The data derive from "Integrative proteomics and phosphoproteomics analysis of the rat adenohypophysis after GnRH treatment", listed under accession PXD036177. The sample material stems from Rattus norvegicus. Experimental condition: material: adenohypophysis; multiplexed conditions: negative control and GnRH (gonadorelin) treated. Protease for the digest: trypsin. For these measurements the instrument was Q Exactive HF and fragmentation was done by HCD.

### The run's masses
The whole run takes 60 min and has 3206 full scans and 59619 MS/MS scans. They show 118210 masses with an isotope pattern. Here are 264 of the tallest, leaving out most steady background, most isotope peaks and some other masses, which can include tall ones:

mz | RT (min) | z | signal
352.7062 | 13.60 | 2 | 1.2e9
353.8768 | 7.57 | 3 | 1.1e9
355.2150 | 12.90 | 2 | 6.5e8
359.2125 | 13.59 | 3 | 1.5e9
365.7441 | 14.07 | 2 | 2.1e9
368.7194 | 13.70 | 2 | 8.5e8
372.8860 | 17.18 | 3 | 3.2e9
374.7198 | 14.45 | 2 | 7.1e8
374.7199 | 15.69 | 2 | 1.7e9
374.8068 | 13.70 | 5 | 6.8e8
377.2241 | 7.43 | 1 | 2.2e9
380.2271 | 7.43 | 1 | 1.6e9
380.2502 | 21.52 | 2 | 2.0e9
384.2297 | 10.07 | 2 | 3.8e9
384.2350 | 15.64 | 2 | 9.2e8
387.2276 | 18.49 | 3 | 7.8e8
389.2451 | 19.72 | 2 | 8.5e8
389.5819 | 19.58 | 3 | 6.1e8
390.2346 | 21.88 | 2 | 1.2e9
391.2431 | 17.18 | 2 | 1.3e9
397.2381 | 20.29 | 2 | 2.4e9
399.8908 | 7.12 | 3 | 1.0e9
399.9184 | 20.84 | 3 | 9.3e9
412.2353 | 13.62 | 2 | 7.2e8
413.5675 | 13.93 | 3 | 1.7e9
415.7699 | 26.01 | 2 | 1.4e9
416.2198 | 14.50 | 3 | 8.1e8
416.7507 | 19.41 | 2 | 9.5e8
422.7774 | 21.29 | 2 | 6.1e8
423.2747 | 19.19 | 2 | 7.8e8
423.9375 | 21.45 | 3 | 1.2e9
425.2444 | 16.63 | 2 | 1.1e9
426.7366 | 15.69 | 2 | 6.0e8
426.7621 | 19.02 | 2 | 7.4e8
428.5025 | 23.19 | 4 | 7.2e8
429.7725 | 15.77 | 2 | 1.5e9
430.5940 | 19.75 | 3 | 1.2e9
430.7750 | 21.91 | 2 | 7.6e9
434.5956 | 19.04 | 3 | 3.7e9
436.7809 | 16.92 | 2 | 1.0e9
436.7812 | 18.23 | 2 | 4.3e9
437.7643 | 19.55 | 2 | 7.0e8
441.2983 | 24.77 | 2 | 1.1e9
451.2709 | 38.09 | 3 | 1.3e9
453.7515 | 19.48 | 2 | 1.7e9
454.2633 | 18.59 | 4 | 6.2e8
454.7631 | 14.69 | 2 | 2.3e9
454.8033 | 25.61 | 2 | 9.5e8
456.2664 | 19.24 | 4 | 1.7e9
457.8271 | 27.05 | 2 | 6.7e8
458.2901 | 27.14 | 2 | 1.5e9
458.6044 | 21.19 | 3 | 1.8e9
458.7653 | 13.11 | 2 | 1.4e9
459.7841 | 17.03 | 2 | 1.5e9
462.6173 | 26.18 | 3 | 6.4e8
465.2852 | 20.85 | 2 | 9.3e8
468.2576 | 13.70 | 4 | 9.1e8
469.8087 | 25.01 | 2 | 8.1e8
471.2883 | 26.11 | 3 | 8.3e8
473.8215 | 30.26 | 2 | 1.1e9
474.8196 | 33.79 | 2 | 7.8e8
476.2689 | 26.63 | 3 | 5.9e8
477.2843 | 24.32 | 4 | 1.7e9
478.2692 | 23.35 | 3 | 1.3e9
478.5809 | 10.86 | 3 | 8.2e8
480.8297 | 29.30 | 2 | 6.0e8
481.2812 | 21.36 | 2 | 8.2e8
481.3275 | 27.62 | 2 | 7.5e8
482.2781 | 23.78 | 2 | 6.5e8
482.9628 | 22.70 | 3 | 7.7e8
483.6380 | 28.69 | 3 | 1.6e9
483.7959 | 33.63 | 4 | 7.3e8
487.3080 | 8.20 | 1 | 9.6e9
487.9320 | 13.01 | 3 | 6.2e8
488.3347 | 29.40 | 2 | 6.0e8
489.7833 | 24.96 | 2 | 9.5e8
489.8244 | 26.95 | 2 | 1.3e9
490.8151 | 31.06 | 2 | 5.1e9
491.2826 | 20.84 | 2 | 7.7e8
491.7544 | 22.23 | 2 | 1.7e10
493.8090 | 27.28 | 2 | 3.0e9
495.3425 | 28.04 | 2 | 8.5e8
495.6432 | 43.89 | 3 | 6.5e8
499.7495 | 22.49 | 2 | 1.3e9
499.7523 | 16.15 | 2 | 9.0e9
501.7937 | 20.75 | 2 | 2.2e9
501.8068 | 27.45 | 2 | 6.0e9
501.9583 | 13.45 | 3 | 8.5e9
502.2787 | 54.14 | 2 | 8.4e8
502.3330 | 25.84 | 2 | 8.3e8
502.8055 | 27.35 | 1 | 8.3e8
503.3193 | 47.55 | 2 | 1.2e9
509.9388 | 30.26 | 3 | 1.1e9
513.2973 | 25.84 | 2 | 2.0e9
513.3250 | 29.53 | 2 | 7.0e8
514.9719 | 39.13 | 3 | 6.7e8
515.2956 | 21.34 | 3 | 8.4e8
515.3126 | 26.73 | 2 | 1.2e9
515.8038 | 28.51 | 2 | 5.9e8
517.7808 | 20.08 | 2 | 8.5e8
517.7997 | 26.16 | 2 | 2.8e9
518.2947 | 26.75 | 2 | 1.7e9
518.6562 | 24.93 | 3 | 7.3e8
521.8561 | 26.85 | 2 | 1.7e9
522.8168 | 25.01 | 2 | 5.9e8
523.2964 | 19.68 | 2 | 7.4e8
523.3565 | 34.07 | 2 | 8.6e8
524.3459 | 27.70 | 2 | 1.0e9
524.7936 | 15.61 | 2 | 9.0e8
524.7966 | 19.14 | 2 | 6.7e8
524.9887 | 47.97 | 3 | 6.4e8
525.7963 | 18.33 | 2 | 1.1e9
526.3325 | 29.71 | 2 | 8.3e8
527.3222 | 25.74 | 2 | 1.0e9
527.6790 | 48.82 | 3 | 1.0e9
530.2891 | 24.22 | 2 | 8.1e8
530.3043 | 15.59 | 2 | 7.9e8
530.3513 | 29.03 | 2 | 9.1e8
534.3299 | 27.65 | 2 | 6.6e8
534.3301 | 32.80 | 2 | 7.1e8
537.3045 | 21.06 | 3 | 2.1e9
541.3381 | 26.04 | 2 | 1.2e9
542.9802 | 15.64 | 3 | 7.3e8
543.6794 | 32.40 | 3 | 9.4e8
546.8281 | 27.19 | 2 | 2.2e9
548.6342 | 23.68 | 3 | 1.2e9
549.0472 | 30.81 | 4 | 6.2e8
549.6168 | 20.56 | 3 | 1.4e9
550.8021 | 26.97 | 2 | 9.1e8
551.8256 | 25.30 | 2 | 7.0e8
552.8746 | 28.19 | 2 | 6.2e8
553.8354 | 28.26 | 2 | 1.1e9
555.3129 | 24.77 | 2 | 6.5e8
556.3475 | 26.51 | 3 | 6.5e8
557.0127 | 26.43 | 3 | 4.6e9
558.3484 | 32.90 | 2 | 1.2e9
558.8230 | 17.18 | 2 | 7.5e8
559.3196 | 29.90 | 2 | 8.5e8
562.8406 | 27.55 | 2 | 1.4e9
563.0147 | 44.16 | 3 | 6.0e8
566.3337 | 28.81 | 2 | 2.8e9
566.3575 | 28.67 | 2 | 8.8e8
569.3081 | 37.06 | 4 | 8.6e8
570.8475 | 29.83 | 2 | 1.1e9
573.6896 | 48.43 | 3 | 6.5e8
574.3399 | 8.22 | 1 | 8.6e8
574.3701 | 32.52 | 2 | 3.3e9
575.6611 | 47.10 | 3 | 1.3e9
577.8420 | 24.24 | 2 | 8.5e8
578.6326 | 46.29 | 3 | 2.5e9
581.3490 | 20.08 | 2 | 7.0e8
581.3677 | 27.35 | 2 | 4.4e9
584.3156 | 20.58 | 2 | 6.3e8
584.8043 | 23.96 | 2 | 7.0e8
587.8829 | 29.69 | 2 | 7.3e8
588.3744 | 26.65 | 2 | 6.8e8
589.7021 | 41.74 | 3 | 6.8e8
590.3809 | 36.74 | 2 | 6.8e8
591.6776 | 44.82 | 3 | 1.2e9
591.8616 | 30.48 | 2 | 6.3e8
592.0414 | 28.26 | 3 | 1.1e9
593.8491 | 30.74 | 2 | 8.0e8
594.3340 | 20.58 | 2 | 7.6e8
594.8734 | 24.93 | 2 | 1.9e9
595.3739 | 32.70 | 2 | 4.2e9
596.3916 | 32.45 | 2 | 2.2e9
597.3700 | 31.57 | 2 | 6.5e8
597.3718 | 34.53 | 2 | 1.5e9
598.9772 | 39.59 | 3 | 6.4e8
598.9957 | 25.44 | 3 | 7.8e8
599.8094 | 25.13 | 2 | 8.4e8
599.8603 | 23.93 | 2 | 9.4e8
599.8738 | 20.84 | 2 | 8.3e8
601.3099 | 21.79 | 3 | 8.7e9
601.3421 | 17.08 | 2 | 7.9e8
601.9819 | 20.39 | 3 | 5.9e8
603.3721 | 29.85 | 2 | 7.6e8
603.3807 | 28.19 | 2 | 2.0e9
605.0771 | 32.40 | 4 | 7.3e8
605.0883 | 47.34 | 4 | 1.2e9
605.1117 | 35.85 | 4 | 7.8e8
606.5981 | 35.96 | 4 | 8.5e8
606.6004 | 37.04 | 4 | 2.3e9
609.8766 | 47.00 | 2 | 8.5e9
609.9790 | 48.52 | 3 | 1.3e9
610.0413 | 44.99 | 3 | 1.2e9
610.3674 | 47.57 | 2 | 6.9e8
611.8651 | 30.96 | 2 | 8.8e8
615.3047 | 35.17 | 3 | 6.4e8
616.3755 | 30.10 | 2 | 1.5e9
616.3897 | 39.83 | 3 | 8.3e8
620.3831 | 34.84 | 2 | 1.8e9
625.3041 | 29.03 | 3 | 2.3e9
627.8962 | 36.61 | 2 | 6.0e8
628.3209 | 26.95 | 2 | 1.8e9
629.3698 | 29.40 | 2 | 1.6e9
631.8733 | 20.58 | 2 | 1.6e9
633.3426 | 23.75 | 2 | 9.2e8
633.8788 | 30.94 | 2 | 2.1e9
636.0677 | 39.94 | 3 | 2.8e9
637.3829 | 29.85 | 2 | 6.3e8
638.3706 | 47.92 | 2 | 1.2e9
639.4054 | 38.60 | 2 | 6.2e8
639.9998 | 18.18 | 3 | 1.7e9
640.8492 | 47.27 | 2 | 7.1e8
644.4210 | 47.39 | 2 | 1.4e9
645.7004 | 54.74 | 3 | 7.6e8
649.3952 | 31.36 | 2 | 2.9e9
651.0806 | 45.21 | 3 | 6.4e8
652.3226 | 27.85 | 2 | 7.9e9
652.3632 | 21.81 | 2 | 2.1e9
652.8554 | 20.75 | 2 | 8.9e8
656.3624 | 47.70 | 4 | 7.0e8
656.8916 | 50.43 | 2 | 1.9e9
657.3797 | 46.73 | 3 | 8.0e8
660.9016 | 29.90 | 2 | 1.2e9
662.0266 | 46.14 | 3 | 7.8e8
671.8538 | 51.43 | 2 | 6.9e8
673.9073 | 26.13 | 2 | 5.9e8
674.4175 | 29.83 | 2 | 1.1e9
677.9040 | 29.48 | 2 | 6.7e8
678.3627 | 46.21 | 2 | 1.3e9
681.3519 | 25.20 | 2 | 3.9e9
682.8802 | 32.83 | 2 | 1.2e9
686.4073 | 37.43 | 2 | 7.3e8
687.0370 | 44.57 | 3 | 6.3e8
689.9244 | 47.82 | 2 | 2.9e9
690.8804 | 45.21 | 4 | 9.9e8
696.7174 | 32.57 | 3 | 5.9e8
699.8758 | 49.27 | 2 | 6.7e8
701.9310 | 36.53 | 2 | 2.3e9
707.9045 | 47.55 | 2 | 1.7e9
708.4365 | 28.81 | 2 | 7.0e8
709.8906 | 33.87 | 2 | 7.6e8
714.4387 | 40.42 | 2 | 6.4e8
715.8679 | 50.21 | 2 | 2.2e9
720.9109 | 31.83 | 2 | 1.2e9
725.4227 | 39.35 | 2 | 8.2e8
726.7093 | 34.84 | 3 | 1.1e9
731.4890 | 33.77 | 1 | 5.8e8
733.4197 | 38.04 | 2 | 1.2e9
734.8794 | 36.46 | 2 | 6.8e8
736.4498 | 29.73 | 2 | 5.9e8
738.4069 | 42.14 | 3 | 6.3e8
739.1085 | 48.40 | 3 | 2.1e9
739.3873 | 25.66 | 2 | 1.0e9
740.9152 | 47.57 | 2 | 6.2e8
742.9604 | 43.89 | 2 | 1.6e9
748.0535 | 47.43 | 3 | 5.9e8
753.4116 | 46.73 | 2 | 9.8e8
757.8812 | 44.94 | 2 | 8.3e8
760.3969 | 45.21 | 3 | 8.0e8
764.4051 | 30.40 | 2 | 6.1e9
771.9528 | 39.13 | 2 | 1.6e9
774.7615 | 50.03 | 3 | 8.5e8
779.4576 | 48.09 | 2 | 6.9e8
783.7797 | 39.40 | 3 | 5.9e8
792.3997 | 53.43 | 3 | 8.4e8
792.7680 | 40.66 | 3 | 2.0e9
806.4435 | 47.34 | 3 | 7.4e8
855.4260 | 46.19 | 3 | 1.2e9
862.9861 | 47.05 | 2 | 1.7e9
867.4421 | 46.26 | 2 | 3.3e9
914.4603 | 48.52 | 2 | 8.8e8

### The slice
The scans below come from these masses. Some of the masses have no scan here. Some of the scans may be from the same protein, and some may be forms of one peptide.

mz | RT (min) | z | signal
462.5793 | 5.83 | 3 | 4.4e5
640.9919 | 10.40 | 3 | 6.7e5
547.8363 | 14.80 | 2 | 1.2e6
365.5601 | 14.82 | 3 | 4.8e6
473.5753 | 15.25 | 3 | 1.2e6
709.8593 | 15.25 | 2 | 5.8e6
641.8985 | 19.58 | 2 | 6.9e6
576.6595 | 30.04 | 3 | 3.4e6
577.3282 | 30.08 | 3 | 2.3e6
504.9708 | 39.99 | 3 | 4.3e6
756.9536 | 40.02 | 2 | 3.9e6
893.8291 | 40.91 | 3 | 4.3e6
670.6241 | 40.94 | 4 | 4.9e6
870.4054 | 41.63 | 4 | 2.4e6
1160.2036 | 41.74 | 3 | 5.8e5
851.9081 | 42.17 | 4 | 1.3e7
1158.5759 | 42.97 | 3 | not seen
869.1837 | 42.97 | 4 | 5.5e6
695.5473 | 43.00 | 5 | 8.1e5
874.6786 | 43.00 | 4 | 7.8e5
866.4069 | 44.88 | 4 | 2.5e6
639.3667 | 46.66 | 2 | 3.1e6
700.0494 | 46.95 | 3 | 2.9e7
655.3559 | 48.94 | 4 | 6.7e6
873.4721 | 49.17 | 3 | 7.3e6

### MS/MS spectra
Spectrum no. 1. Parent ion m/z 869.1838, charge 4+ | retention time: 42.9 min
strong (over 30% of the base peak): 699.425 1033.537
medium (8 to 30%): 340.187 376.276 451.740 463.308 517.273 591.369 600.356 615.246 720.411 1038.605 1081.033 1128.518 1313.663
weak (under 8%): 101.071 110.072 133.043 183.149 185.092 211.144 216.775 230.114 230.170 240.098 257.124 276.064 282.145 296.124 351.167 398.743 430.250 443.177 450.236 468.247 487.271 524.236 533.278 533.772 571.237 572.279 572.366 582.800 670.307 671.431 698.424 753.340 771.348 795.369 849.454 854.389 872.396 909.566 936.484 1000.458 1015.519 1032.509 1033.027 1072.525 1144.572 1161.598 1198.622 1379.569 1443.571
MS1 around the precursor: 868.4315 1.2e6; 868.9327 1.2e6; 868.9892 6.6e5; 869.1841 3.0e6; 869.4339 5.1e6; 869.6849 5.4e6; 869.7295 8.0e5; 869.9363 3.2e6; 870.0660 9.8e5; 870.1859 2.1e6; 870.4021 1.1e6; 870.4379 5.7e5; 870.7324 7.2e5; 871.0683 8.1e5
Sequences that fit:
  (+229.16)-AEGLVPLEC(+57.02)DPPSSVSDTTQQPSEEQSK(+229.16) (confidence 0.99)
Source protein: AN1-type zinc finger protein 6 (Zfand6, Q6DGF4)
Peak identities:
m/z 101.07: imm(Q)
m/z 133.04: imm(C(cam))
m/z 183.15: int(PL-CO)
m/z 185.09: int(PS)
m/z 211.14: int(PL)
m/z 230.11: int(TQ)
m/z 230.17: whole tag
m/z 257.12: int(QQ)
m/z 276.06: int(C(+57.02)D)
m/z 282.15: int(PPS)
m/z 340.19: int(PLE)
m/z 376.28: y1
m/z 430.25: b2
m/z 443.18: int(PSEE)
m/z 463.31: y2
m/z 468.25: int(PPSSV)
m/z 487.27: b3
m/z 517.27: y7²⁺
m/z 571.24: int(PSEEQ)
m/z 572.37: a4
m/z 591.37: y3
m/z 600.36: b4
m/z 615.25: int(PLEC(+57.02)D)
m/z 671.43: a5
m/z 699.43: b5
m/z 720.41: y4
m/z 849.45: y5
m/z 909.57: b7
m/z 936.48: y6
m/z 1015.52: y7-H2O
m/z 1032.51: y17²⁺
m/z 1033.54: y7
m/z 1038.61: b8
m/z 1072.53: y18-NH3²⁺
m/z 1081.03: y18²⁺
m/z 1144.57: y8-NH3
m/z 1161.60: y8
m/z 1313.66: b10

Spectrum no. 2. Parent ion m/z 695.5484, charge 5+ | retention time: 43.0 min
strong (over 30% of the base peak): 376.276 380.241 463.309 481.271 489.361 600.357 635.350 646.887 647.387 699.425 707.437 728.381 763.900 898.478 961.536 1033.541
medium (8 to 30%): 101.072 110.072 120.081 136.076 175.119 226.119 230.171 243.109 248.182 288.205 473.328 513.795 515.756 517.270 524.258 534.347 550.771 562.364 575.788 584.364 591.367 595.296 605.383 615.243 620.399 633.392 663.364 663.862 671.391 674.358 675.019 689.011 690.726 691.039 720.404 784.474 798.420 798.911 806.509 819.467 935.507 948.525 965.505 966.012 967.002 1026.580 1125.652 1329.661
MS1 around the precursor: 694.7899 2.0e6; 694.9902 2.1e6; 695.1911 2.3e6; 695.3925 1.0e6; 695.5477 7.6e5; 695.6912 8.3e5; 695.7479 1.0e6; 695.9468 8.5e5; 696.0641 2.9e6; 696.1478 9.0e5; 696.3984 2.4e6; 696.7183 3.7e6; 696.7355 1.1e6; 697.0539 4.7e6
The same neutral mass as scan 1, in a different charge state and at about the same time. Recurring here: scan 1's b4, b5, y1, y2, y3, y4, y7 and y7²⁺.
Sequences that fit:
  (+229.16)-AEGLVPLEC(+57.02)DPPSSVSDTTQQPSEEQSK(+229.16) (confidence 0.90)
Source protein: AN1-type zinc finger protein 6 (Zfand6, Q6DGF4)
Peak identities:
m/z 101.07: imm(Q)
m/z 230.17: whole tag
m/z 376.28: y1
m/z 463.31: y2
m/z 517.27: y7²⁺
m/z 591.37: y3
m/z 600.36: b4
m/z 615.24: int(PLEC(+57.02)D)
m/z 699.43: b5
m/z 720.40: y4
m/z 1033.54: y7

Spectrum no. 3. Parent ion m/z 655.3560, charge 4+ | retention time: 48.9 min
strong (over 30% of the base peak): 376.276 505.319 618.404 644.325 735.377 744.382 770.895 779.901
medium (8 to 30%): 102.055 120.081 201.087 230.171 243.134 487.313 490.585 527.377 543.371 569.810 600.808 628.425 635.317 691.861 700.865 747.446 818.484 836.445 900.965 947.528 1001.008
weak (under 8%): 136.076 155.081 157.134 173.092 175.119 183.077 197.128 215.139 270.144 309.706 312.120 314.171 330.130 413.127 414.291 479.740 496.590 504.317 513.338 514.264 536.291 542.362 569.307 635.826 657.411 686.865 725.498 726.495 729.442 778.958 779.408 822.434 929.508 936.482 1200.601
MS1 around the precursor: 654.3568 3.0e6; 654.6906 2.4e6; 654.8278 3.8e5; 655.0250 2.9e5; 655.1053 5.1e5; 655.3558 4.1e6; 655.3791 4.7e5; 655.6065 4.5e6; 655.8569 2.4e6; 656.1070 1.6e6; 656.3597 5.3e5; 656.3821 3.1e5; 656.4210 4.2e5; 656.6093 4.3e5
Sequences that fit:
  (+229.16)-RAEDQELESLSAIEAELEK(+229.16) (confidence 0.99)
Source protein: Chromogranin-A (Chga, P10354)
Peak identities:
m/z 102.06: imm(E)
m/z 173.09: int(AE-CO)
m/z 183.08: int(AE-H2O)
m/z 201.09: int(AE)
m/z 215.14: int(EL-CO)
m/z 230.17: whole tag
m/z 243.13: int(EL)
m/z 309.71: y3²⁺
m/z 312.12: int(EAE-H2O)
m/z 314.17: int(AIE)
m/z 330.13: int(EAE)
m/z 376.28: y1
m/z 479.74: b6²⁺
m/z 487.31: y2-H2O
m/z 505.32: y2
m/z 536.29: b7²⁺
m/z 600.81: b8²⁺
m/z 618.40: y3
m/z 635.32: b9-H2O²⁺
m/z 644.33: b9²⁺
m/z 691.86: b10-H2O²⁺
m/z 700.87: b10²⁺
m/z 729.44: y4-H2O
m/z 735.38: b11-H2O²⁺
m/z 744.38: b11²⁺
m/z 747.45: y4
m/z 770.90: b12-H2O²⁺
m/z 779.90: b12²⁺
m/z 818.48: y5
m/z 836.45: b13²⁺
m/z 900.97: b14²⁺
m/z 929.51: y6-H2O
m/z 936.48: b15²⁺
m/z 947.53: y6
m/z 1001.01: b16²⁺
m/z 1200.60: b8

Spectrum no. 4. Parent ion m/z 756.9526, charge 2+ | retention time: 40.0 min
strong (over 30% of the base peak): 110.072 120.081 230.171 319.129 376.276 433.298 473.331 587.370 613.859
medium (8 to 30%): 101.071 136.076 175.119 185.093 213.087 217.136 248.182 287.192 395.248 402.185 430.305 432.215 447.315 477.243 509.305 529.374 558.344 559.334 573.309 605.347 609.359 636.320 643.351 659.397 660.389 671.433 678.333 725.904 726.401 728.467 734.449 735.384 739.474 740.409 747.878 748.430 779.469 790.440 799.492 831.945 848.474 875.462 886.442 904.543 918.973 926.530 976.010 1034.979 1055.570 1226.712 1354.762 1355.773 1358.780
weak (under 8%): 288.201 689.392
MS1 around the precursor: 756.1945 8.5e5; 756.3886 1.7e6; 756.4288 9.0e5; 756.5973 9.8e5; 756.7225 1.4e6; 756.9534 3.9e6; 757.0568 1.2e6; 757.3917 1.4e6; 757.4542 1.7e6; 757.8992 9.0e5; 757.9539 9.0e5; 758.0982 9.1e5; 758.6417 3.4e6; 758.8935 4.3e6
Sequences that fit:
  (+229.16)-GPPQGLFPGGK(+229.16) (confidence 0.99)
Source protein: Chromogranin-A (Chga, P10354)
Peak identities:
m/z 101.07: imm(Q)
m/z 120.08: imm(F)
m/z 230.17: whole tag
m/z 287.19: b1
m/z 376.28: y1
m/z 433.30: y2
m/z 587.37: y4
m/z 605.35: y10-NH3²⁺
m/z 609.36: b4
m/z 613.86: y10²⁺
m/z 734.45: y5
m/z 748.43: prec-NH3²⁺
m/z 779.47: b6
m/z 904.54: y7
m/z 926.53: b7
m/z 1226.71: y10

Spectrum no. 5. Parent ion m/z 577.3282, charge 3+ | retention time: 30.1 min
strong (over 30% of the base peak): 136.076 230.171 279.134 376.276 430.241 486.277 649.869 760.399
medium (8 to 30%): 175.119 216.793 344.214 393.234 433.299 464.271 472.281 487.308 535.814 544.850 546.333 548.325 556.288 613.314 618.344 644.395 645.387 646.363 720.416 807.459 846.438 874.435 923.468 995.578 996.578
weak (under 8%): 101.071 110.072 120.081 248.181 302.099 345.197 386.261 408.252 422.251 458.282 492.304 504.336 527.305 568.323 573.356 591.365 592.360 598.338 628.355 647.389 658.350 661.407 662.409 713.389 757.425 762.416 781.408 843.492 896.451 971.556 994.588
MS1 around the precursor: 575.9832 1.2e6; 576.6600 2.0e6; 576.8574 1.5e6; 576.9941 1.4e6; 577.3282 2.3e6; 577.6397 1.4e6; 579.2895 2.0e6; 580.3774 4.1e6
Sequences that fit:
  (+229.16)-RSEGALQVLDPASR picked at isotope +2 (confidence 0.65)
Source protein: KN motif and ankyrin repeat domains 3 (Kank3, F7FCJ4), if the peptide is right
Peak identities:
m/z 101.07: imm(Q)
m/z 175.12: y1
m/z 230.17: whole tag
m/z 422.25: b6²⁺
m/z 430.24: y4
m/z 486.28: b7²⁺
m/z 527.31: b8-NH3²⁺
m/z 535.81: b8²⁺
m/z 592.36: b9²⁺
m/z 649.87: b10²⁺
m/z 658.35: y6
m/z 713.39: b5-NH3
m/z 757.43: y7
m/z 843.49: b6
m/z 971.56: b7

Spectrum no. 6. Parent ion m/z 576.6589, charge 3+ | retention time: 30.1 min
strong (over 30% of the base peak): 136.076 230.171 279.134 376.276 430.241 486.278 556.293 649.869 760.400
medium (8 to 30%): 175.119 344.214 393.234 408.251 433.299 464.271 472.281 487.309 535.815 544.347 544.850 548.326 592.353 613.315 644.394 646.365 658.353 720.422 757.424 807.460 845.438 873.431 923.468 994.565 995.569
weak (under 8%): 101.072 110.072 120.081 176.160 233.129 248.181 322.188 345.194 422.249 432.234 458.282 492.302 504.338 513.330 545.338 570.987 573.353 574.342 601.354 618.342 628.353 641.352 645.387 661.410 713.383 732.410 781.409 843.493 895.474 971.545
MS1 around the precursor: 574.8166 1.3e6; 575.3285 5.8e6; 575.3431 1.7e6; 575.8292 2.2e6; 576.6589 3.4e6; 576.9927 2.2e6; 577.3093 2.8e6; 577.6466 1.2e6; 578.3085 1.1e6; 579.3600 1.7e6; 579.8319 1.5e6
Sequences that fit:
  (+229.16)-RSEGALQVLDPASR (confidence 0.90)
Source protein: KN motif and ankyrin repeat domains 3 (Kank3, F7FCJ4)
Peak identities:
m/z 101.07: imm(Q)
m/z 175.12: y1
m/z 230.17: whole tag
m/z 422.25: b6²⁺
m/z 430.24: y4
m/z 486.28: b7²⁺
m/z 535.82: b8²⁺
m/z 570.99: prec-NH3³⁺
m/z 592.35: b9²⁺
m/z 641.35: b4-H2O
m/z 649.87: b10²⁺
m/z 658.35: y6
m/z 713.38: b5-NH3
m/z 757.42: y7
m/z 843.49: b6
m/z 971.55: b7

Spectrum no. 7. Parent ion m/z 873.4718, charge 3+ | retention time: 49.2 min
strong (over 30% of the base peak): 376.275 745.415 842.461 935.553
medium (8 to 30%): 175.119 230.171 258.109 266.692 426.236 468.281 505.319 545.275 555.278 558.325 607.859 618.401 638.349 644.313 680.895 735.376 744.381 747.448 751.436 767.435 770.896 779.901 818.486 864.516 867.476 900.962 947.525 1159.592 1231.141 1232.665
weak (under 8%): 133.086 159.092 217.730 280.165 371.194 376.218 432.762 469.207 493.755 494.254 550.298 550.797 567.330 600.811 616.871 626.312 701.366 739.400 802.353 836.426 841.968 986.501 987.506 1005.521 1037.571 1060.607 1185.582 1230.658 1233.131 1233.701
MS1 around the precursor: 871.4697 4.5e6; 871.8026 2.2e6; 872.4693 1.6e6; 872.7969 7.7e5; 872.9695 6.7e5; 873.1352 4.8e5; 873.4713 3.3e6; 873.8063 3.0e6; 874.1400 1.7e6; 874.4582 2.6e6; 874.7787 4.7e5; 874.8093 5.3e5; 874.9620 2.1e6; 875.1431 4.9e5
The same neutral mass as scan 3, in a different charge state and at about the same time. Shared peaks include scan 3's b12²⁺, b14²⁺, y1, y2, y3, y4, y5 and y6.
Sequences that fit:
  (+229.16)-RAEDQELESLSAIEAELEK(+229.16) (confidence 0.99)
Source protein: Chromogranin-A (Chga, P10354)
Peak identities:
m/z 230.17: whole tag
m/z 371.19: int(QEL)
m/z 376.28: y1
m/z 505.32: y2
m/z 600.81: b8²⁺
m/z 618.40: y3
m/z 644.31: b9²⁺
m/z 701.37: b4
m/z 735.38: b11-H2O²⁺
m/z 744.38: b11²⁺
m/z 747.45: y4
m/z 770.90: b12-H2O²⁺
m/z 779.90: b12²⁺
m/z 818.49: y5
m/z 867.48: prec-H2O³⁺
m/z 900.96: b14²⁺
m/z 947.53: y6
m/z 1060.61: y7

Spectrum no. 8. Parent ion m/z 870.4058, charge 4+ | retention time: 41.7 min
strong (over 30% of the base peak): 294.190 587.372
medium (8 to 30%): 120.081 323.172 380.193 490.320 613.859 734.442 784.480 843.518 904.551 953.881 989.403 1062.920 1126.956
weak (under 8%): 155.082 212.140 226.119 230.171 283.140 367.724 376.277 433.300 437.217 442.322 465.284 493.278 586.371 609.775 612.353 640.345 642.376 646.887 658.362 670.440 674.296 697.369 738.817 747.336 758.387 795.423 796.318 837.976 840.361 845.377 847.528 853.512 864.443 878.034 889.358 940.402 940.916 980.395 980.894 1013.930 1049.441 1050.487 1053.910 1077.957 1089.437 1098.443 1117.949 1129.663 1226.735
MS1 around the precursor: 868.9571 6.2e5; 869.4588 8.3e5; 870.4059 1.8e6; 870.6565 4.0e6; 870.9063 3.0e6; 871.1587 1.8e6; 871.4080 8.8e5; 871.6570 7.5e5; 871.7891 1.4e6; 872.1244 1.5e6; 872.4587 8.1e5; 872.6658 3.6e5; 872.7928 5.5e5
Relative to scan 4, this peptide measures about 1965.70 Da heavier. Shared peaks include that scan's y1, y2, y4, y5, y7 and y10²⁺.
Sequences that fit:
  (+229.16)-GELEHS(+79.97)QQEEDGEEAM(+15.99)AGPPQGLFPGGK(+229.16) (confidence 0.98)
Source protein: Chromogranin-A (Chga, P10354)
Peak identities:
m/z 120.08: imm(F)
m/z 155.08: int(GP)
m/z 226.12: int(PQ)
m/z 230.17: whole tag
m/z 283.14: int(PQG)
m/z 294.19: y4²⁺
m/z 323.17: int(PPQ)
m/z 367.72: y5²⁺
m/z 376.28: y1
m/z 380.19: int(LEH)
m/z 433.30: y2
m/z 490.32: y3
m/z 493.28: int(PPQGL)
m/z 587.37: y4
m/z 609.78: b8²⁺
m/z 613.86: y10²⁺
m/z 640.35: b4-H2O
m/z 642.38: y11²⁺
m/z 658.36: b4
m/z 674.30: b9²⁺
m/z 734.44: y5
m/z 738.82: b10²⁺
m/z 747.34: b11-H3PO4²⁺
m/z 795.42: b5
m/z 847.53: y6
m/z 864.44: b6-H3PO4
m/z 889.36: b13²⁺
m/z 904.55: y7
m/z 940.40: b15-H3PO4²⁺
m/z 953.88: b14²⁺
m/z 980.40: b15-H2O²⁺
m/z 980.89: b15-NH3²⁺
m/z 989.40: b15²⁺
m/z 1013.93: b16-H3PO4²⁺
m/z 1049.44: b17-H3PO4²⁺
m/z 1053.91: b16-H2O²⁺
m/z 1062.92: b16²⁺
m/z 1077.96: b18-H3PO4²⁺
m/z 1089.44: b17-H2O²⁺
m/z 1098.44: b17²⁺
m/z 1117.95: b18-H2O²⁺
m/z 1126.96: b18²⁺
m/z 1129.66: y9

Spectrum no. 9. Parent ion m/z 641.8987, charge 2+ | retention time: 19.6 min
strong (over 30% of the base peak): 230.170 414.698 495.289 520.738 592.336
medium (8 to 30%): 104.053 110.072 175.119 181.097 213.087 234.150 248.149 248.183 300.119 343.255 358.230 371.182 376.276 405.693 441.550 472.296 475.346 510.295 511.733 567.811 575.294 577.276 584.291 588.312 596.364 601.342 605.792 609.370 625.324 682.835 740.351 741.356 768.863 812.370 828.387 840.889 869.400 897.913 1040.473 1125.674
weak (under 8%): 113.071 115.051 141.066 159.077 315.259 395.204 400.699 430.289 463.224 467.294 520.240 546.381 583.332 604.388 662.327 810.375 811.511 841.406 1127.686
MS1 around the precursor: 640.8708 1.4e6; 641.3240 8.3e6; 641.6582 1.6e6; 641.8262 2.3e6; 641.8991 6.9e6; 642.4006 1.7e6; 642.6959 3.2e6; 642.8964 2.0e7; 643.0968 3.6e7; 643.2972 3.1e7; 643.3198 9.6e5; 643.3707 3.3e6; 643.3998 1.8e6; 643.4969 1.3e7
Sequences that fit:
  (+229.16)-LEHQGIK(+229.16) (confidence 0.55)
Source protein: Similar to Vacuolar protein sorting 26 homolog (VPS26 protein homolog), isoform CRA_a (Vps26b, M0R4K2), if the peptide is right
Peak identities:
m/z 110.07: imm(H)
m/z 230.17: whole tag
m/z 315.26: a1
m/z 343.26: b1
m/z 376.28: y1
m/z 472.30: b2
m/z 546.38: y3

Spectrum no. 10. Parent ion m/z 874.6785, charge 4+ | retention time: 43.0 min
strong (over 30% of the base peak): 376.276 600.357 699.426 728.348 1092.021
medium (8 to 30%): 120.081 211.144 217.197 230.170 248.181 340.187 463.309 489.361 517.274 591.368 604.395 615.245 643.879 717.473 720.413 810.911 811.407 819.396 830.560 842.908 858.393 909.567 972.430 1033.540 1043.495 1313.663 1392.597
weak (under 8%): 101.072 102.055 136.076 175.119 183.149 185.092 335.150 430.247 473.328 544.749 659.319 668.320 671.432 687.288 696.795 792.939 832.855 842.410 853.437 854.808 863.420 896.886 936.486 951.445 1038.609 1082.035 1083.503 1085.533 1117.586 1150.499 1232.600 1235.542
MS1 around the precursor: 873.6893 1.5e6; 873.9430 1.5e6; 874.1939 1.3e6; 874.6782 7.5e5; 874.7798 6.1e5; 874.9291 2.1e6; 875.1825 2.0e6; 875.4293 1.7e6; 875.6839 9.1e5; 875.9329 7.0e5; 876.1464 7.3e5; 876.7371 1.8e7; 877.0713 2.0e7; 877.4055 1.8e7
Relative to scan 1, the neutral mass is about 21.98 Da heavier. Recurring here: that scan's b10, y1, y2, y3, y4, y6, y7 and y7²⁺. Moved by the same mass, divided by the ion's charge: that scan's y17²⁺ to 1043.50, y18²⁺ to 1092.02.
Sequences that fit:
  (+229.16)-AEGLVPLEC(+57.02)DPPSSVSDTTQQPSEEQSK(+229.16) + a sodium ion in place of a proton (+21.982 Da) (site open) (confidence 0.90)
Source protein: AN1-type zinc finger protein 6 (Zfand6, Q6DGF4)
Peak identities:
m/z 101.07: imm(Q)
m/z 102.06: imm(E)
m/z 183.15: int(PL-CO)
m/z 185.09: int(PS)
m/z 211.14: int(PL)
m/z 230.17: whole tag
m/z 340.19: int(PLE)
m/z 376.28: y1
m/z 430.25: b2
m/z 463.31: y2
m/z 517.27: y7²⁺
m/z 591.37: y3
m/z 600.36: b4
m/z 615.25: int(PLEC(+57.02)D)
m/z 671.43: a5
m/z 699.43: b5
m/z 720.41: y4
m/z 858.39: y13²⁺
m/z 909.57: b7
m/z 936.49: y6
m/z 951.45: y15²⁺
m/z 1033.54: y7
m/z 1038.61: b8
m/z 1043.50: y17²⁺
m/z 1083.50: y18-NH3²⁺
m/z 1092.02: y18²⁺
m/z 1313.66: b10

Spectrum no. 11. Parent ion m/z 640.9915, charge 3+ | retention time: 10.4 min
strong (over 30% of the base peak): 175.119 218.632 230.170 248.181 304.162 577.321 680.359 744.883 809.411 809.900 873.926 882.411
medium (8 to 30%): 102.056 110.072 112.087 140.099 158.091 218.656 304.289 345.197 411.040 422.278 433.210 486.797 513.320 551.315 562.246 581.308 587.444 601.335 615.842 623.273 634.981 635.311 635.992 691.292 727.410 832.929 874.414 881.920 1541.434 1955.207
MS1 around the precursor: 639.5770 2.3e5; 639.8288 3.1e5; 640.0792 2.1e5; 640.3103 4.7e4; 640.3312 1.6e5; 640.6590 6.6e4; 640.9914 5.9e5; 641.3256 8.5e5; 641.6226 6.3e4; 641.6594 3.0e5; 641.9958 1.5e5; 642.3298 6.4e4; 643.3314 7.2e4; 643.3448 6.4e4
Sequences that fit:
  (+229.16)-K(+229.16)QQEEEEEEER (confidence 0.99)
Source protein: Chromogranin-A (Chga, P10354)
Peak identities:
m/z 102.06: imm(E)
m/z 112.09: imm(R-NH3)
m/z 158.09: y1-NH3
m/z 175.12: y1
m/z 230.17: whole tag
m/z 304.16: y2
m/z 422.28: b3²⁺
m/z 433.21: y3
m/z 486.80: b4²⁺
m/z 551.32: b5²⁺
m/z 562.25: y4
m/z 615.84: b6²⁺
m/z 634.98: prec-H2O³⁺
m/z 635.31: prec-NH3³⁺
m/z 680.36: b7²⁺
m/z 691.29: y5
m/z 744.88: b8²⁺
m/z 809.41: b9²⁺
m/z 873.93: b10²⁺

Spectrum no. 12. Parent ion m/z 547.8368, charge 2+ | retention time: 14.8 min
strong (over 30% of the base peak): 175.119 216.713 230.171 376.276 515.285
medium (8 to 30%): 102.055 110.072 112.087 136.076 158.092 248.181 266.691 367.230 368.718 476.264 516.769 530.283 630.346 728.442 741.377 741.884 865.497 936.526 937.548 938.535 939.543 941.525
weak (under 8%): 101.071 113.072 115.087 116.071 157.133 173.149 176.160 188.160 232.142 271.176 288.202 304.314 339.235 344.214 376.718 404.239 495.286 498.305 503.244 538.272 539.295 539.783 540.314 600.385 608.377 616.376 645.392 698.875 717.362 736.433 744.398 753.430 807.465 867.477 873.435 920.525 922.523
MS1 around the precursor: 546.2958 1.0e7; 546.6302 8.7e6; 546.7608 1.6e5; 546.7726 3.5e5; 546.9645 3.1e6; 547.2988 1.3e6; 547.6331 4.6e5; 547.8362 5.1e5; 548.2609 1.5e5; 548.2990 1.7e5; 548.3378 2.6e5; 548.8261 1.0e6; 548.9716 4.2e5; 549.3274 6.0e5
Sequences that fit:
  (+229.16)-HQLQALR (confidence 0.98)
Source protein: Chromogranin-A (Chga, P10354)
Peak identities:
m/z 101.07: imm(Q)
m/z 110.07: imm(H)
m/z 112.09: imm(R-NH3)
m/z 158.09: y1-NH3
m/z 175.12: y1
m/z 230.17: whole tag
m/z 271.18: y2-NH3
m/z 288.20: y2
m/z 339.24: a1
m/z 367.23: b1
m/z 368.72: b4²⁺
m/z 404.24: b5²⁺
m/z 495.29: b2
m/z 600.39: y5
m/z 608.38: b3
m/z 728.44: y6
m/z 736.43: b4
m/z 807.47: b5

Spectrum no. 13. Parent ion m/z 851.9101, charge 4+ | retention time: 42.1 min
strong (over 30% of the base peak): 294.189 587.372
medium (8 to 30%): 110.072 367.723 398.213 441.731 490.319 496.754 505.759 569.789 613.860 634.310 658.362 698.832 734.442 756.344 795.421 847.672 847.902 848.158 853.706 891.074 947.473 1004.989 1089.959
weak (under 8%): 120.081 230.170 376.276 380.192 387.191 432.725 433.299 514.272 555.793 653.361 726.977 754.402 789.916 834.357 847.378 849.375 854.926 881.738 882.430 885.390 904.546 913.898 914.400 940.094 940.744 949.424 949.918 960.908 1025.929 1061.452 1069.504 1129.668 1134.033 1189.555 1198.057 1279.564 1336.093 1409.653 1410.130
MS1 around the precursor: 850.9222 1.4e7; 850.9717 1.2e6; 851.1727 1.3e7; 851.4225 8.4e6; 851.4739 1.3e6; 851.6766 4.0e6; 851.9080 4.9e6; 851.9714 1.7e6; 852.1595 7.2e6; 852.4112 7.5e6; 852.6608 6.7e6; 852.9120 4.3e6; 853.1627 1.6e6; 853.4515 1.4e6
Sequences that fit: no reliable match

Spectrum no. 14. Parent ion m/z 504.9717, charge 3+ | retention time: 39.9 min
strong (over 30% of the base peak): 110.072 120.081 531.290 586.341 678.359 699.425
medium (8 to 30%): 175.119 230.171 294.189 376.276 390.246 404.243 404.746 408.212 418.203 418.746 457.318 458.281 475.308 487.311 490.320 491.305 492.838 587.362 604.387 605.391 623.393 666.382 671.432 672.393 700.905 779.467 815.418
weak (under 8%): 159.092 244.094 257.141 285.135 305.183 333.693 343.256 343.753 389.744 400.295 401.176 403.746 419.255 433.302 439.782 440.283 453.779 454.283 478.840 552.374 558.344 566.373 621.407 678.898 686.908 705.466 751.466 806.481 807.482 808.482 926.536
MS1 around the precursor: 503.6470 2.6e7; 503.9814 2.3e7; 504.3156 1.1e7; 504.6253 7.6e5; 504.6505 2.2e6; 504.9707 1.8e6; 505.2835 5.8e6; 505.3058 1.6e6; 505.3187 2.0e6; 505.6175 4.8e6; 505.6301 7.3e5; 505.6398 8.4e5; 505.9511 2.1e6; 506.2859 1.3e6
The same neutral mass as scan 4, in a different charge state and at about the same time. Recurring here: scan 4's b6, b7, y1, y2 and y4.
Sequences that fit:
  (+229.16)-GPPQGLFPGGK(+229.16) (confidence 0.99)
Source protein: Chromogranin-A (Chga, P10354)
Peak identities:
m/z 120.08: imm(F)
m/z 230.17: whole tag
m/z 294.19: y4²⁺
m/z 376.28: y1
m/z 433.30: y2
m/z 490.32: y3
m/z 587.36: y4
m/z 666.38: b5
m/z 751.47: a6
m/z 779.47: b6
m/z 926.54: b7

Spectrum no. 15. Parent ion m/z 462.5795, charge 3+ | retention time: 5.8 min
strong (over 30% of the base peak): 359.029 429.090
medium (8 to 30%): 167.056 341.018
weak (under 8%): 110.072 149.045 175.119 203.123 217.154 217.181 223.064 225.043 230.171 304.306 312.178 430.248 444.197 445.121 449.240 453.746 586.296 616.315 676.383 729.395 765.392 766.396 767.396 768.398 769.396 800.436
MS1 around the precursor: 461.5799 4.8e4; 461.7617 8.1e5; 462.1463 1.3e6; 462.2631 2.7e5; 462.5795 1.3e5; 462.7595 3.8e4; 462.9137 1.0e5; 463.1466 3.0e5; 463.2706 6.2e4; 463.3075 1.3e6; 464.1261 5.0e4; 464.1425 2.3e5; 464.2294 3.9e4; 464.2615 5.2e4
Sequences that fit:
  (+229.16)-EAGELAHHHR (confidence 0.90)
Source protein: Zinc finger protein 524 (Zfp524, A0A0G2JUJ1)
Peak identities:
m/z 110.07: imm(H)
m/z 175.12: y1
m/z 230.17: whole tag
m/z 312.18: y2
m/z 430.25: b2
m/z 449.24: y3
m/z 586.30: y4
m/z 616.32: b4
m/z 729.40: b5
m/z 800.44: b6

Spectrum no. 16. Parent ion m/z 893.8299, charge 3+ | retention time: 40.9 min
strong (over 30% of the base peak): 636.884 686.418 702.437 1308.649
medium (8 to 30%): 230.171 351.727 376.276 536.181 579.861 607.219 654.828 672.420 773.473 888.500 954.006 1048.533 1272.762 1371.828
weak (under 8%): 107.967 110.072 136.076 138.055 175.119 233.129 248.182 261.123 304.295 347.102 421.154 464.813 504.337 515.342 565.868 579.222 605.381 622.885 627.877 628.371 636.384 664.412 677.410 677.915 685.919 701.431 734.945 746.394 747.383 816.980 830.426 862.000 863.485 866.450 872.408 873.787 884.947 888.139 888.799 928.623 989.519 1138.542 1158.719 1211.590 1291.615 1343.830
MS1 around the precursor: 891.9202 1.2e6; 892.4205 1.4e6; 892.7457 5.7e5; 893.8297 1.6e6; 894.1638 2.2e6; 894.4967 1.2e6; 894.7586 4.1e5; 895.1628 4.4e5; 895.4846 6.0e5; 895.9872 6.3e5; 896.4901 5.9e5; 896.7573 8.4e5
Sequences that fit:
  (+229.16)-K(+229.16)DLLTENVPYC(+57.02)DAPTQK(+229.16) (confidence 0.99)
Source protein: Complex III assembly factor LYRM7 (Lyrm7, B4F7A1)
Peak identities:
m/z 136.08: imm(Y)
m/z 230.17: whole tag
m/z 233.13: int(PY-CO)
m/z 261.12: int(PY)
m/z 347.10: int(C(+57.02)DA)
m/z 351.73: b2²⁺
m/z 376.28: y1
m/z 421.15: int(PYC(+57.02))
m/z 464.81: b4²⁺
m/z 504.34: y2
m/z 515.34: b5²⁺
m/z 536.18: int(PYC(+57.02)D)
m/z 579.86: b6²⁺
m/z 605.38: y3
m/z 607.22: int(PYC(+57.02)DA)
m/z 627.88: b7-H2O²⁺
m/z 628.37: b7-NH3²⁺
m/z 636.88: b7²⁺
m/z 654.83: y9²⁺
m/z 677.41: b8-H2O²⁺
m/z 677.92: b8-H2O²⁺ isotope
m/z 686.42: b8²⁺
m/z 702.44: y4
m/z 734.95: b9²⁺
m/z 773.47: y5
m/z 888.50: y6
m/z 928.62: b4
m/z 954.01: b12²⁺
m/z 989.52: b13²⁺
m/z 1048.53: y7
m/z 1158.72: b6
m/z 1211.59: y8
m/z 1272.76: b7
m/z 1291.62: y9-NH3
m/z 1308.65: y9
m/z 1343.83: a8
m/z 1371.83: b8

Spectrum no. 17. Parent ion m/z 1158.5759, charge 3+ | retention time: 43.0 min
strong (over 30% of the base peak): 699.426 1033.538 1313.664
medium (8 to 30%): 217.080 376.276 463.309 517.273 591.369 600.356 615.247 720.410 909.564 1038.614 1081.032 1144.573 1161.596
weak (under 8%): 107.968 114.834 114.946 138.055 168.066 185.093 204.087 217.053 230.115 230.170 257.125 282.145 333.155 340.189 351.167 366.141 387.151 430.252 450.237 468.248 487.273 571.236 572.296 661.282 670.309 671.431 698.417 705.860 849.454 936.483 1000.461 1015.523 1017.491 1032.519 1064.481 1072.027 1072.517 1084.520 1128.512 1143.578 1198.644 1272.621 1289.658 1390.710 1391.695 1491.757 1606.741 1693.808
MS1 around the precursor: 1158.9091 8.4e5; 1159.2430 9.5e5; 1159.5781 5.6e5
The same neutral mass as scan 1, at another charge and at about the same time. The peaks in common include scan 1's y3, y4, y5, y6, y7, y7²⁺, y8 and y18²⁺.
Sequences that fit:
  (+229.16)-AEGLVPLEC(+57.02)DPPSSVSDTTQQPSEEQSK(+229.16) (confidence 0.99)
Source protein: AN1-type zinc finger protein 6 (Zfand6, Q6DGF4)
Peak identities:
m/z 185.09: int(PS)
m/z 217.08: int(DT)
m/z 230.12: int(TQ)
m/z 230.17: whole tag
m/z 257.13: int(QQ)
m/z 282.15: int(PPS)
m/z 340.19: int(PLE)
m/z 376.28: y1
m/z 387.15: int(EEQ)
m/z 430.25: b2
m/z 463.31: y2
m/z 468.25: int(PPSSV)
m/z 487.27: b3
m/z 517.27: y7²⁺
m/z 571.24: int(PSEEQ)
m/z 572.30: y8-H2O²⁺
m/z 591.37: y3
m/z 600.36: b4
m/z 615.25: int(PLEC(+57.02)D)
m/z 671.43: a5
m/z 699.43: b5
m/z 720.41: y4
m/z 849.45: y5
m/z 909.56: b7
m/z 936.48: y6
m/z 1015.52: y7-H2O
m/z 1033.54: y7
m/z 1038.61: b8
m/z 1072.03: y18-H2O²⁺
m/z 1072.52: y18-NH3²⁺
m/z 1081.03: y18²⁺
m/z 1143.58: y8-H2O
m/z 1144.57: y8-NH3
m/z 1161.60: y8
m/z 1198.64: b9
m/z 1272.62: y9-NH3
m/z 1289.66: y9
m/z 1313.66: b10
m/z 1390.71: y10
m/z 1491.76: y11
m/z 1693.81: y13

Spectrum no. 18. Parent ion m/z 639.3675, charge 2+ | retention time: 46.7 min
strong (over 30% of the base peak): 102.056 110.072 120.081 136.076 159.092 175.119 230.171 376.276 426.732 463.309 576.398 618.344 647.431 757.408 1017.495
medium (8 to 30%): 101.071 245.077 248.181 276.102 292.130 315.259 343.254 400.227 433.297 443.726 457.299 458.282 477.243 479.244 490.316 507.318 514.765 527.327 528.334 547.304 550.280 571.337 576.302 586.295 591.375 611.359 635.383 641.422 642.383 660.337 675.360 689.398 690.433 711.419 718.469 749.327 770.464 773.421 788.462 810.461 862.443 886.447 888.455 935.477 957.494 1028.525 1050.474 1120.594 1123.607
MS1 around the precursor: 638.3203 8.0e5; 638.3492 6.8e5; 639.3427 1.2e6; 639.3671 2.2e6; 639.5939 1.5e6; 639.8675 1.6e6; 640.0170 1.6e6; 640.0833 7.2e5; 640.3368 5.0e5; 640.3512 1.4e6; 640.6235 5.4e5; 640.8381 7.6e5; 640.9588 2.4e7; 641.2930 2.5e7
Sequences that fit:
  (+229.16)-LVAQEWFR (confidence 0.65)
Source protein: KN motif and ankyrin repeat domains 3 (Kank3, F7FCJ4), if the peptide is right
Peak identities:
m/z 101.07: imm(Q)
m/z 102.06: imm(E)
m/z 120.08: imm(F)
m/z 159.09: imm(W)
m/z 175.12: y1
m/z 230.17: whole tag
m/z 315.26: a1
m/z 343.25: b1
m/z 641.42: b4
m/z 770.46: b5
m/z 935.48: y7
Probably mixed in: (+229.16)-NINADEAAAM(+15.99)GAVYQAAALSK(+229.16) (4+, m/z 639.09): y1 376.28, b2 457.30, y2 463.31, y3 576.40, b4 642.38, y4 647.43, y5 718.47, b5 757.41, b6 886.45, b7 957.49, b8 1028.53

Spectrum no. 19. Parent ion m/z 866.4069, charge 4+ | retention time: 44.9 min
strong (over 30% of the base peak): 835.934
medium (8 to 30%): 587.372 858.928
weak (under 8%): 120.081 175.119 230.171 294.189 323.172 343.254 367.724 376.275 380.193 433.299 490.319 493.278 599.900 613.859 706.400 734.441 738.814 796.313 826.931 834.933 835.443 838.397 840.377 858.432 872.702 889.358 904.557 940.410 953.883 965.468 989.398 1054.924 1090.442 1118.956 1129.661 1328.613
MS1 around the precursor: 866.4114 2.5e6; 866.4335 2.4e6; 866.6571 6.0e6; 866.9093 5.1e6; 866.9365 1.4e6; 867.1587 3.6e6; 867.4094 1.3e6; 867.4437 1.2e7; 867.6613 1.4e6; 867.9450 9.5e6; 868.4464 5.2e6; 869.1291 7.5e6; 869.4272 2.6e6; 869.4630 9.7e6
Against scan 8, the neutral mass is about 16.00 Da lighter. Shared peaks include that scan's y3, y4, y4²⁺, y5, y5²⁺, y7, y9 and y10²⁺. Moved by the same mass, divided by the ion's charge: that scan's b16²⁺ to 1054.92, b17²⁺ to 1090.44, b18²⁺ to 1118.96.
Sequences that fit:
  (+229.16)-GELEHS(+79.97)QQEEDGEEAMAGPPQGLFPGGK(+229.16) (confidence 0.85)
Source protein: Chromogranin-A (Chga, P10354)
Peak identities:
m/z 120.08: imm(F)
m/z 230.17: whole tag
m/z 294.19: y4²⁺
m/z 323.17: int(PPQ)
m/z 367.72: y5²⁺
m/z 376.28: y1
m/z 380.19: int(LEH)
m/z 433.30: y2
m/z 490.32: y3
m/z 493.28: int(PPQGL)
m/z 587.37: y4
m/z 613.86: y10²⁺
m/z 734.44: y5
m/z 738.81: b10²⁺
m/z 834.93: y15-NH3²⁺
m/z 840.38: b13-H3PO4²⁺
m/z 889.36: b13²⁺
m/z 904.56: y7
m/z 940.41: b15-H3PO4²⁺
m/z 953.88: b14²⁺
m/z 989.40: b15²⁺
m/z 1054.92: b16²⁺
m/z 1090.44: b17²⁺
m/z 1118.96: b18²⁺
m/z 1129.66: y9

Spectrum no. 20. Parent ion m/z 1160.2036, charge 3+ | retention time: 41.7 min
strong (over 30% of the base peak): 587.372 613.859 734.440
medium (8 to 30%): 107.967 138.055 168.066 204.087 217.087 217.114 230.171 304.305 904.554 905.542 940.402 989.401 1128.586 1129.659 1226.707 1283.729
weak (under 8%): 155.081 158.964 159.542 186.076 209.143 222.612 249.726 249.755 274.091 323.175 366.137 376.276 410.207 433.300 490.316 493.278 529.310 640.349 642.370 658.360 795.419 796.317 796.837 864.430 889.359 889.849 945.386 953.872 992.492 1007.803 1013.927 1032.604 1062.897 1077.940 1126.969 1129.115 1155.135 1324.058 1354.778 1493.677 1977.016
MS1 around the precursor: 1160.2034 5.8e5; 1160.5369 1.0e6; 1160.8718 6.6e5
Same neutral mass as scan 8, at another charge and at about the same time. The peaks in common include scan 8's y2, y3, y4, y5, y7, y9, y10²⁺ and y11²⁺.
Sequences that fit:
  (+229.16)-GELEHS(+79.97)QQEEDGEEAM(+15.99)AGPPQGLFPGGK(+229.16) (confidence 0.95)
Source protein: Chromogranin-A (Chga, P10354)
Peak identities:
m/z 155.08: int(GP)
m/z 230.17: whole tag
m/z 376.28: y1
m/z 433.30: y2
m/z 490.32: y3
m/z 493.28: int(PPQGL)
m/z 587.37: y4
m/z 613.86: y10²⁺
m/z 640.35: b4-H2O
m/z 642.37: y11²⁺
m/z 658.36: b4
m/z 734.44: y5
m/z 795.42: b5
m/z 864.43: b6-H3PO4
m/z 889.36: b13²⁺
m/z 904.55: y7
m/z 940.40: b15-H3PO4²⁺
m/z 953.87: b14²⁺
m/z 989.40: b15²⁺
m/z 992.49: b7-H3PO4
m/z 1013.93: b16-H3PO4²⁺
m/z 1032.60: y8
m/z 1129.66: y9
m/z 1226.71: y10
m/z 1283.73: y11
m/z 1354.78: y12
m/z 1493.68: b11-H3PO4

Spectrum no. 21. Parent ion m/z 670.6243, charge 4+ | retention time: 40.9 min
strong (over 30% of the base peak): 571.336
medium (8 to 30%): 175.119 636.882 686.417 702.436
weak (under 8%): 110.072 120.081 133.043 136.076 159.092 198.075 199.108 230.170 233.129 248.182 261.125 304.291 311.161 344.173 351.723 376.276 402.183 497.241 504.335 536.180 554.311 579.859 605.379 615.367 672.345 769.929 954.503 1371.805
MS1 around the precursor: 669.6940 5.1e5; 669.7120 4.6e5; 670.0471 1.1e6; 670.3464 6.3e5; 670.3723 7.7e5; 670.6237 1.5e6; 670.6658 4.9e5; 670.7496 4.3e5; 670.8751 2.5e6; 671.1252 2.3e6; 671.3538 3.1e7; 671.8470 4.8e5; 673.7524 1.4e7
The same neutral mass as scan 16, in a different charge state and at about the same time. Recurring here: scan 16's b6²⁺, b7²⁺, b8²⁺, y1, y2, y3 and y4.
Sequences that fit:
  (+229.16)-K(+229.16)DLLTENVPYC(+57.02)DAPTQK(+229.16) (confidence 0.90)
Source protein: Complex III assembly factor LYRM7 (Lyrm7, B4F7A1)
Peak identities:
m/z 133.04: imm(C(cam))
m/z 136.08: imm(Y)
m/z 199.11: int(PT)
m/z 230.17: whole tag
m/z 233.13: int(PY-CO)
m/z 261.13: int(PY)
m/z 351.72: y4²⁺
m/z 376.28: y1
m/z 504.34: y2
m/z 536.18: int(PYC(+57.02)D)
m/z 579.86: b6²⁺
m/z 605.38: y3
m/z 636.88: b7²⁺
m/z 686.42: b8²⁺
m/z 702.44: y4

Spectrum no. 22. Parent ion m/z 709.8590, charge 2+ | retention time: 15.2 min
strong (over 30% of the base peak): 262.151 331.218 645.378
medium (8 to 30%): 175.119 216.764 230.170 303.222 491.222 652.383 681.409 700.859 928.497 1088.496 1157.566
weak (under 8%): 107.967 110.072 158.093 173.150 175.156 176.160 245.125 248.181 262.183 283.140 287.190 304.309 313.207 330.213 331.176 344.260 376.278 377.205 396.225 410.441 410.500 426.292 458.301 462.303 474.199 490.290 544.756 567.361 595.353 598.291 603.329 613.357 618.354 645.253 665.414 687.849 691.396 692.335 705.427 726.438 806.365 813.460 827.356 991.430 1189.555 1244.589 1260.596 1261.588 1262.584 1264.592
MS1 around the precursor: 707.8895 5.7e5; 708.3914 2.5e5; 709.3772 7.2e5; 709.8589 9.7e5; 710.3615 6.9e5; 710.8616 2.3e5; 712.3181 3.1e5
Sequences that fit:
  (+229.16)-TPGQLSDNN(+0.98)SR (confidence 0.99)
Source protein: Similar to Vacuolar protein sorting 26 homolog (VPS26 protein homolog), isoform CRA_a (Vps26b, M0R4K2)
Peak identities:
m/z 158.09: y1-NH3
m/z 175.12: y1
m/z 230.17: whole tag
m/z 245.13: y2-NH3
m/z 262.15: y2
m/z 283.14: int(PGQ)
m/z 303.22: a1
m/z 331.22: b1
m/z 396.23: int(PGQL)
m/z 474.20: y4-NH3
m/z 491.22: y4
m/z 544.76: y10²⁺
m/z 613.36: b4
m/z 700.86: prec-H2O²⁺
m/z 726.44: b5
m/z 806.37: y7
m/z 813.46: b6
m/z 928.50: b7
m/z 1088.50: y10
m/z 1157.57: b9
m/z 1244.59: b10

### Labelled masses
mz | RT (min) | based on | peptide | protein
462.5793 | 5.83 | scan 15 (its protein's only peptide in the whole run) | (+229.16)-EAGELAHHHR | Zfp524 (rests on one peptide)
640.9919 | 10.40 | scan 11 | (+229.16)-K(+229.16)QQEEEEEEER | Chga
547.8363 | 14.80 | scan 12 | (+229.16)-HQLQALR | Chga
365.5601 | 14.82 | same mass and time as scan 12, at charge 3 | (+229.16)-HQLQALR | Chga
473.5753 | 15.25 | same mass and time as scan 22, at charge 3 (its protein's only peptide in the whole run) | (+229.16)-TPGQLSDNN(+0.98)SR | Vps26b (rests on one peptide)
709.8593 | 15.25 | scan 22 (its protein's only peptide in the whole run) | (+229.16)-TPGQLSDNN(+0.98)SR | Vps26b (rests on one peptide)
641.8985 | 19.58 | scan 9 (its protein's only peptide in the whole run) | (+229.16)-LEHQGIK(+229.16) (uncertain) | Vps26b, if the peptide is right (rests on one peptide)
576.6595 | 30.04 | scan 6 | (+229.16)-RSEGALQVLDPASR | Kank3
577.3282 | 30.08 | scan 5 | (+229.16)-RSEGALQVLDPASR picked at isotope +2 (uncertain) | Kank3, if the peptide is right
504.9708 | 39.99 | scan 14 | (+229.16)-GPPQGLFPGGK(+229.16) | Chga
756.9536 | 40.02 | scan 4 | (+229.16)-GPPQGLFPGGK(+229.16) | Chga
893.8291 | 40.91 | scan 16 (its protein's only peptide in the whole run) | (+229.16)-K(+229.16)DLLTENVPYC(+57.02)DAPTQK(+229.16) | Lyrm7 (rests on one peptide)
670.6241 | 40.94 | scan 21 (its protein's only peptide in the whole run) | (+229.16)-K(+229.16)DLLTENVPYC(+57.02)DAPTQK(+229.16) | Lyrm7 (rests on one peptide)
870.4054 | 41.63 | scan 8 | (+229.16)-GELEHS(+79.97)QQEEDGEEAM(+15.99)AGPPQGLFPGGK(+229.16) | Chga
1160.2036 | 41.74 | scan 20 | (+229.16)-GELEHS(+79.97)QQEEDGEEAM(+15.99)AGPPQGLFPGGK(+229.16) | Chga
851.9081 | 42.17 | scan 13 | not assigned | -
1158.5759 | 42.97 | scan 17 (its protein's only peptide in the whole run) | (+229.16)-AEGLVPLEC(+57.02)DPPSSVSDTTQQPSEEQSK(+229.16) | Zfand6 (rests on one peptide)
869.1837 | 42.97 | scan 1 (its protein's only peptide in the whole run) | (+229.16)-AEGLVPLEC(+57.02)DPPSSVSDTTQQPSEEQSK(+229.16) | Zfand6 (rests on one peptide)
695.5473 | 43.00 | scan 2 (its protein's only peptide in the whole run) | (+229.16)-AEGLVPLEC(+57.02)DPPSSVSDTTQQPSEEQSK(+229.16) | Zfand6 (rests on one peptide)
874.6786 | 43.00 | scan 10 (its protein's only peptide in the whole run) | (+229.16)-AEGLVPLEC(+57.02)DPPSSVSDTTQQPSEEQSK(+229.16) and a sodium ion in place of a proton (+21.982 Da), position not fixed by the fragments | Zfand6 (rests on one peptide)
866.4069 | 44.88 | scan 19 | (+229.16)-GELEHS(+79.97)QQEEDGEEAMAGPPQGLFPGGK(+229.16) | Chga
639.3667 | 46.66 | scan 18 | (+229.16)-LVAQEWFR (uncertain) | Kank3, if the peptide is right
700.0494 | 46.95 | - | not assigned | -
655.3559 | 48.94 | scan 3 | (+229.16)-RAEDQELESLSAIEAELEK(+229.16) | Chga
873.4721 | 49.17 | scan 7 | (+229.16)-RAEDQELESLSAIEAELEK(+229.16) | Chga

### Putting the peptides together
- Scans 3, 4, 7, 8, 11, 12, 14, 19 and 20: 5 peptides of Chromogranin-A (Chga, P10354). These scans cover residues 307-334, 341-351, 437-455 and 458-464 of its 466 residues.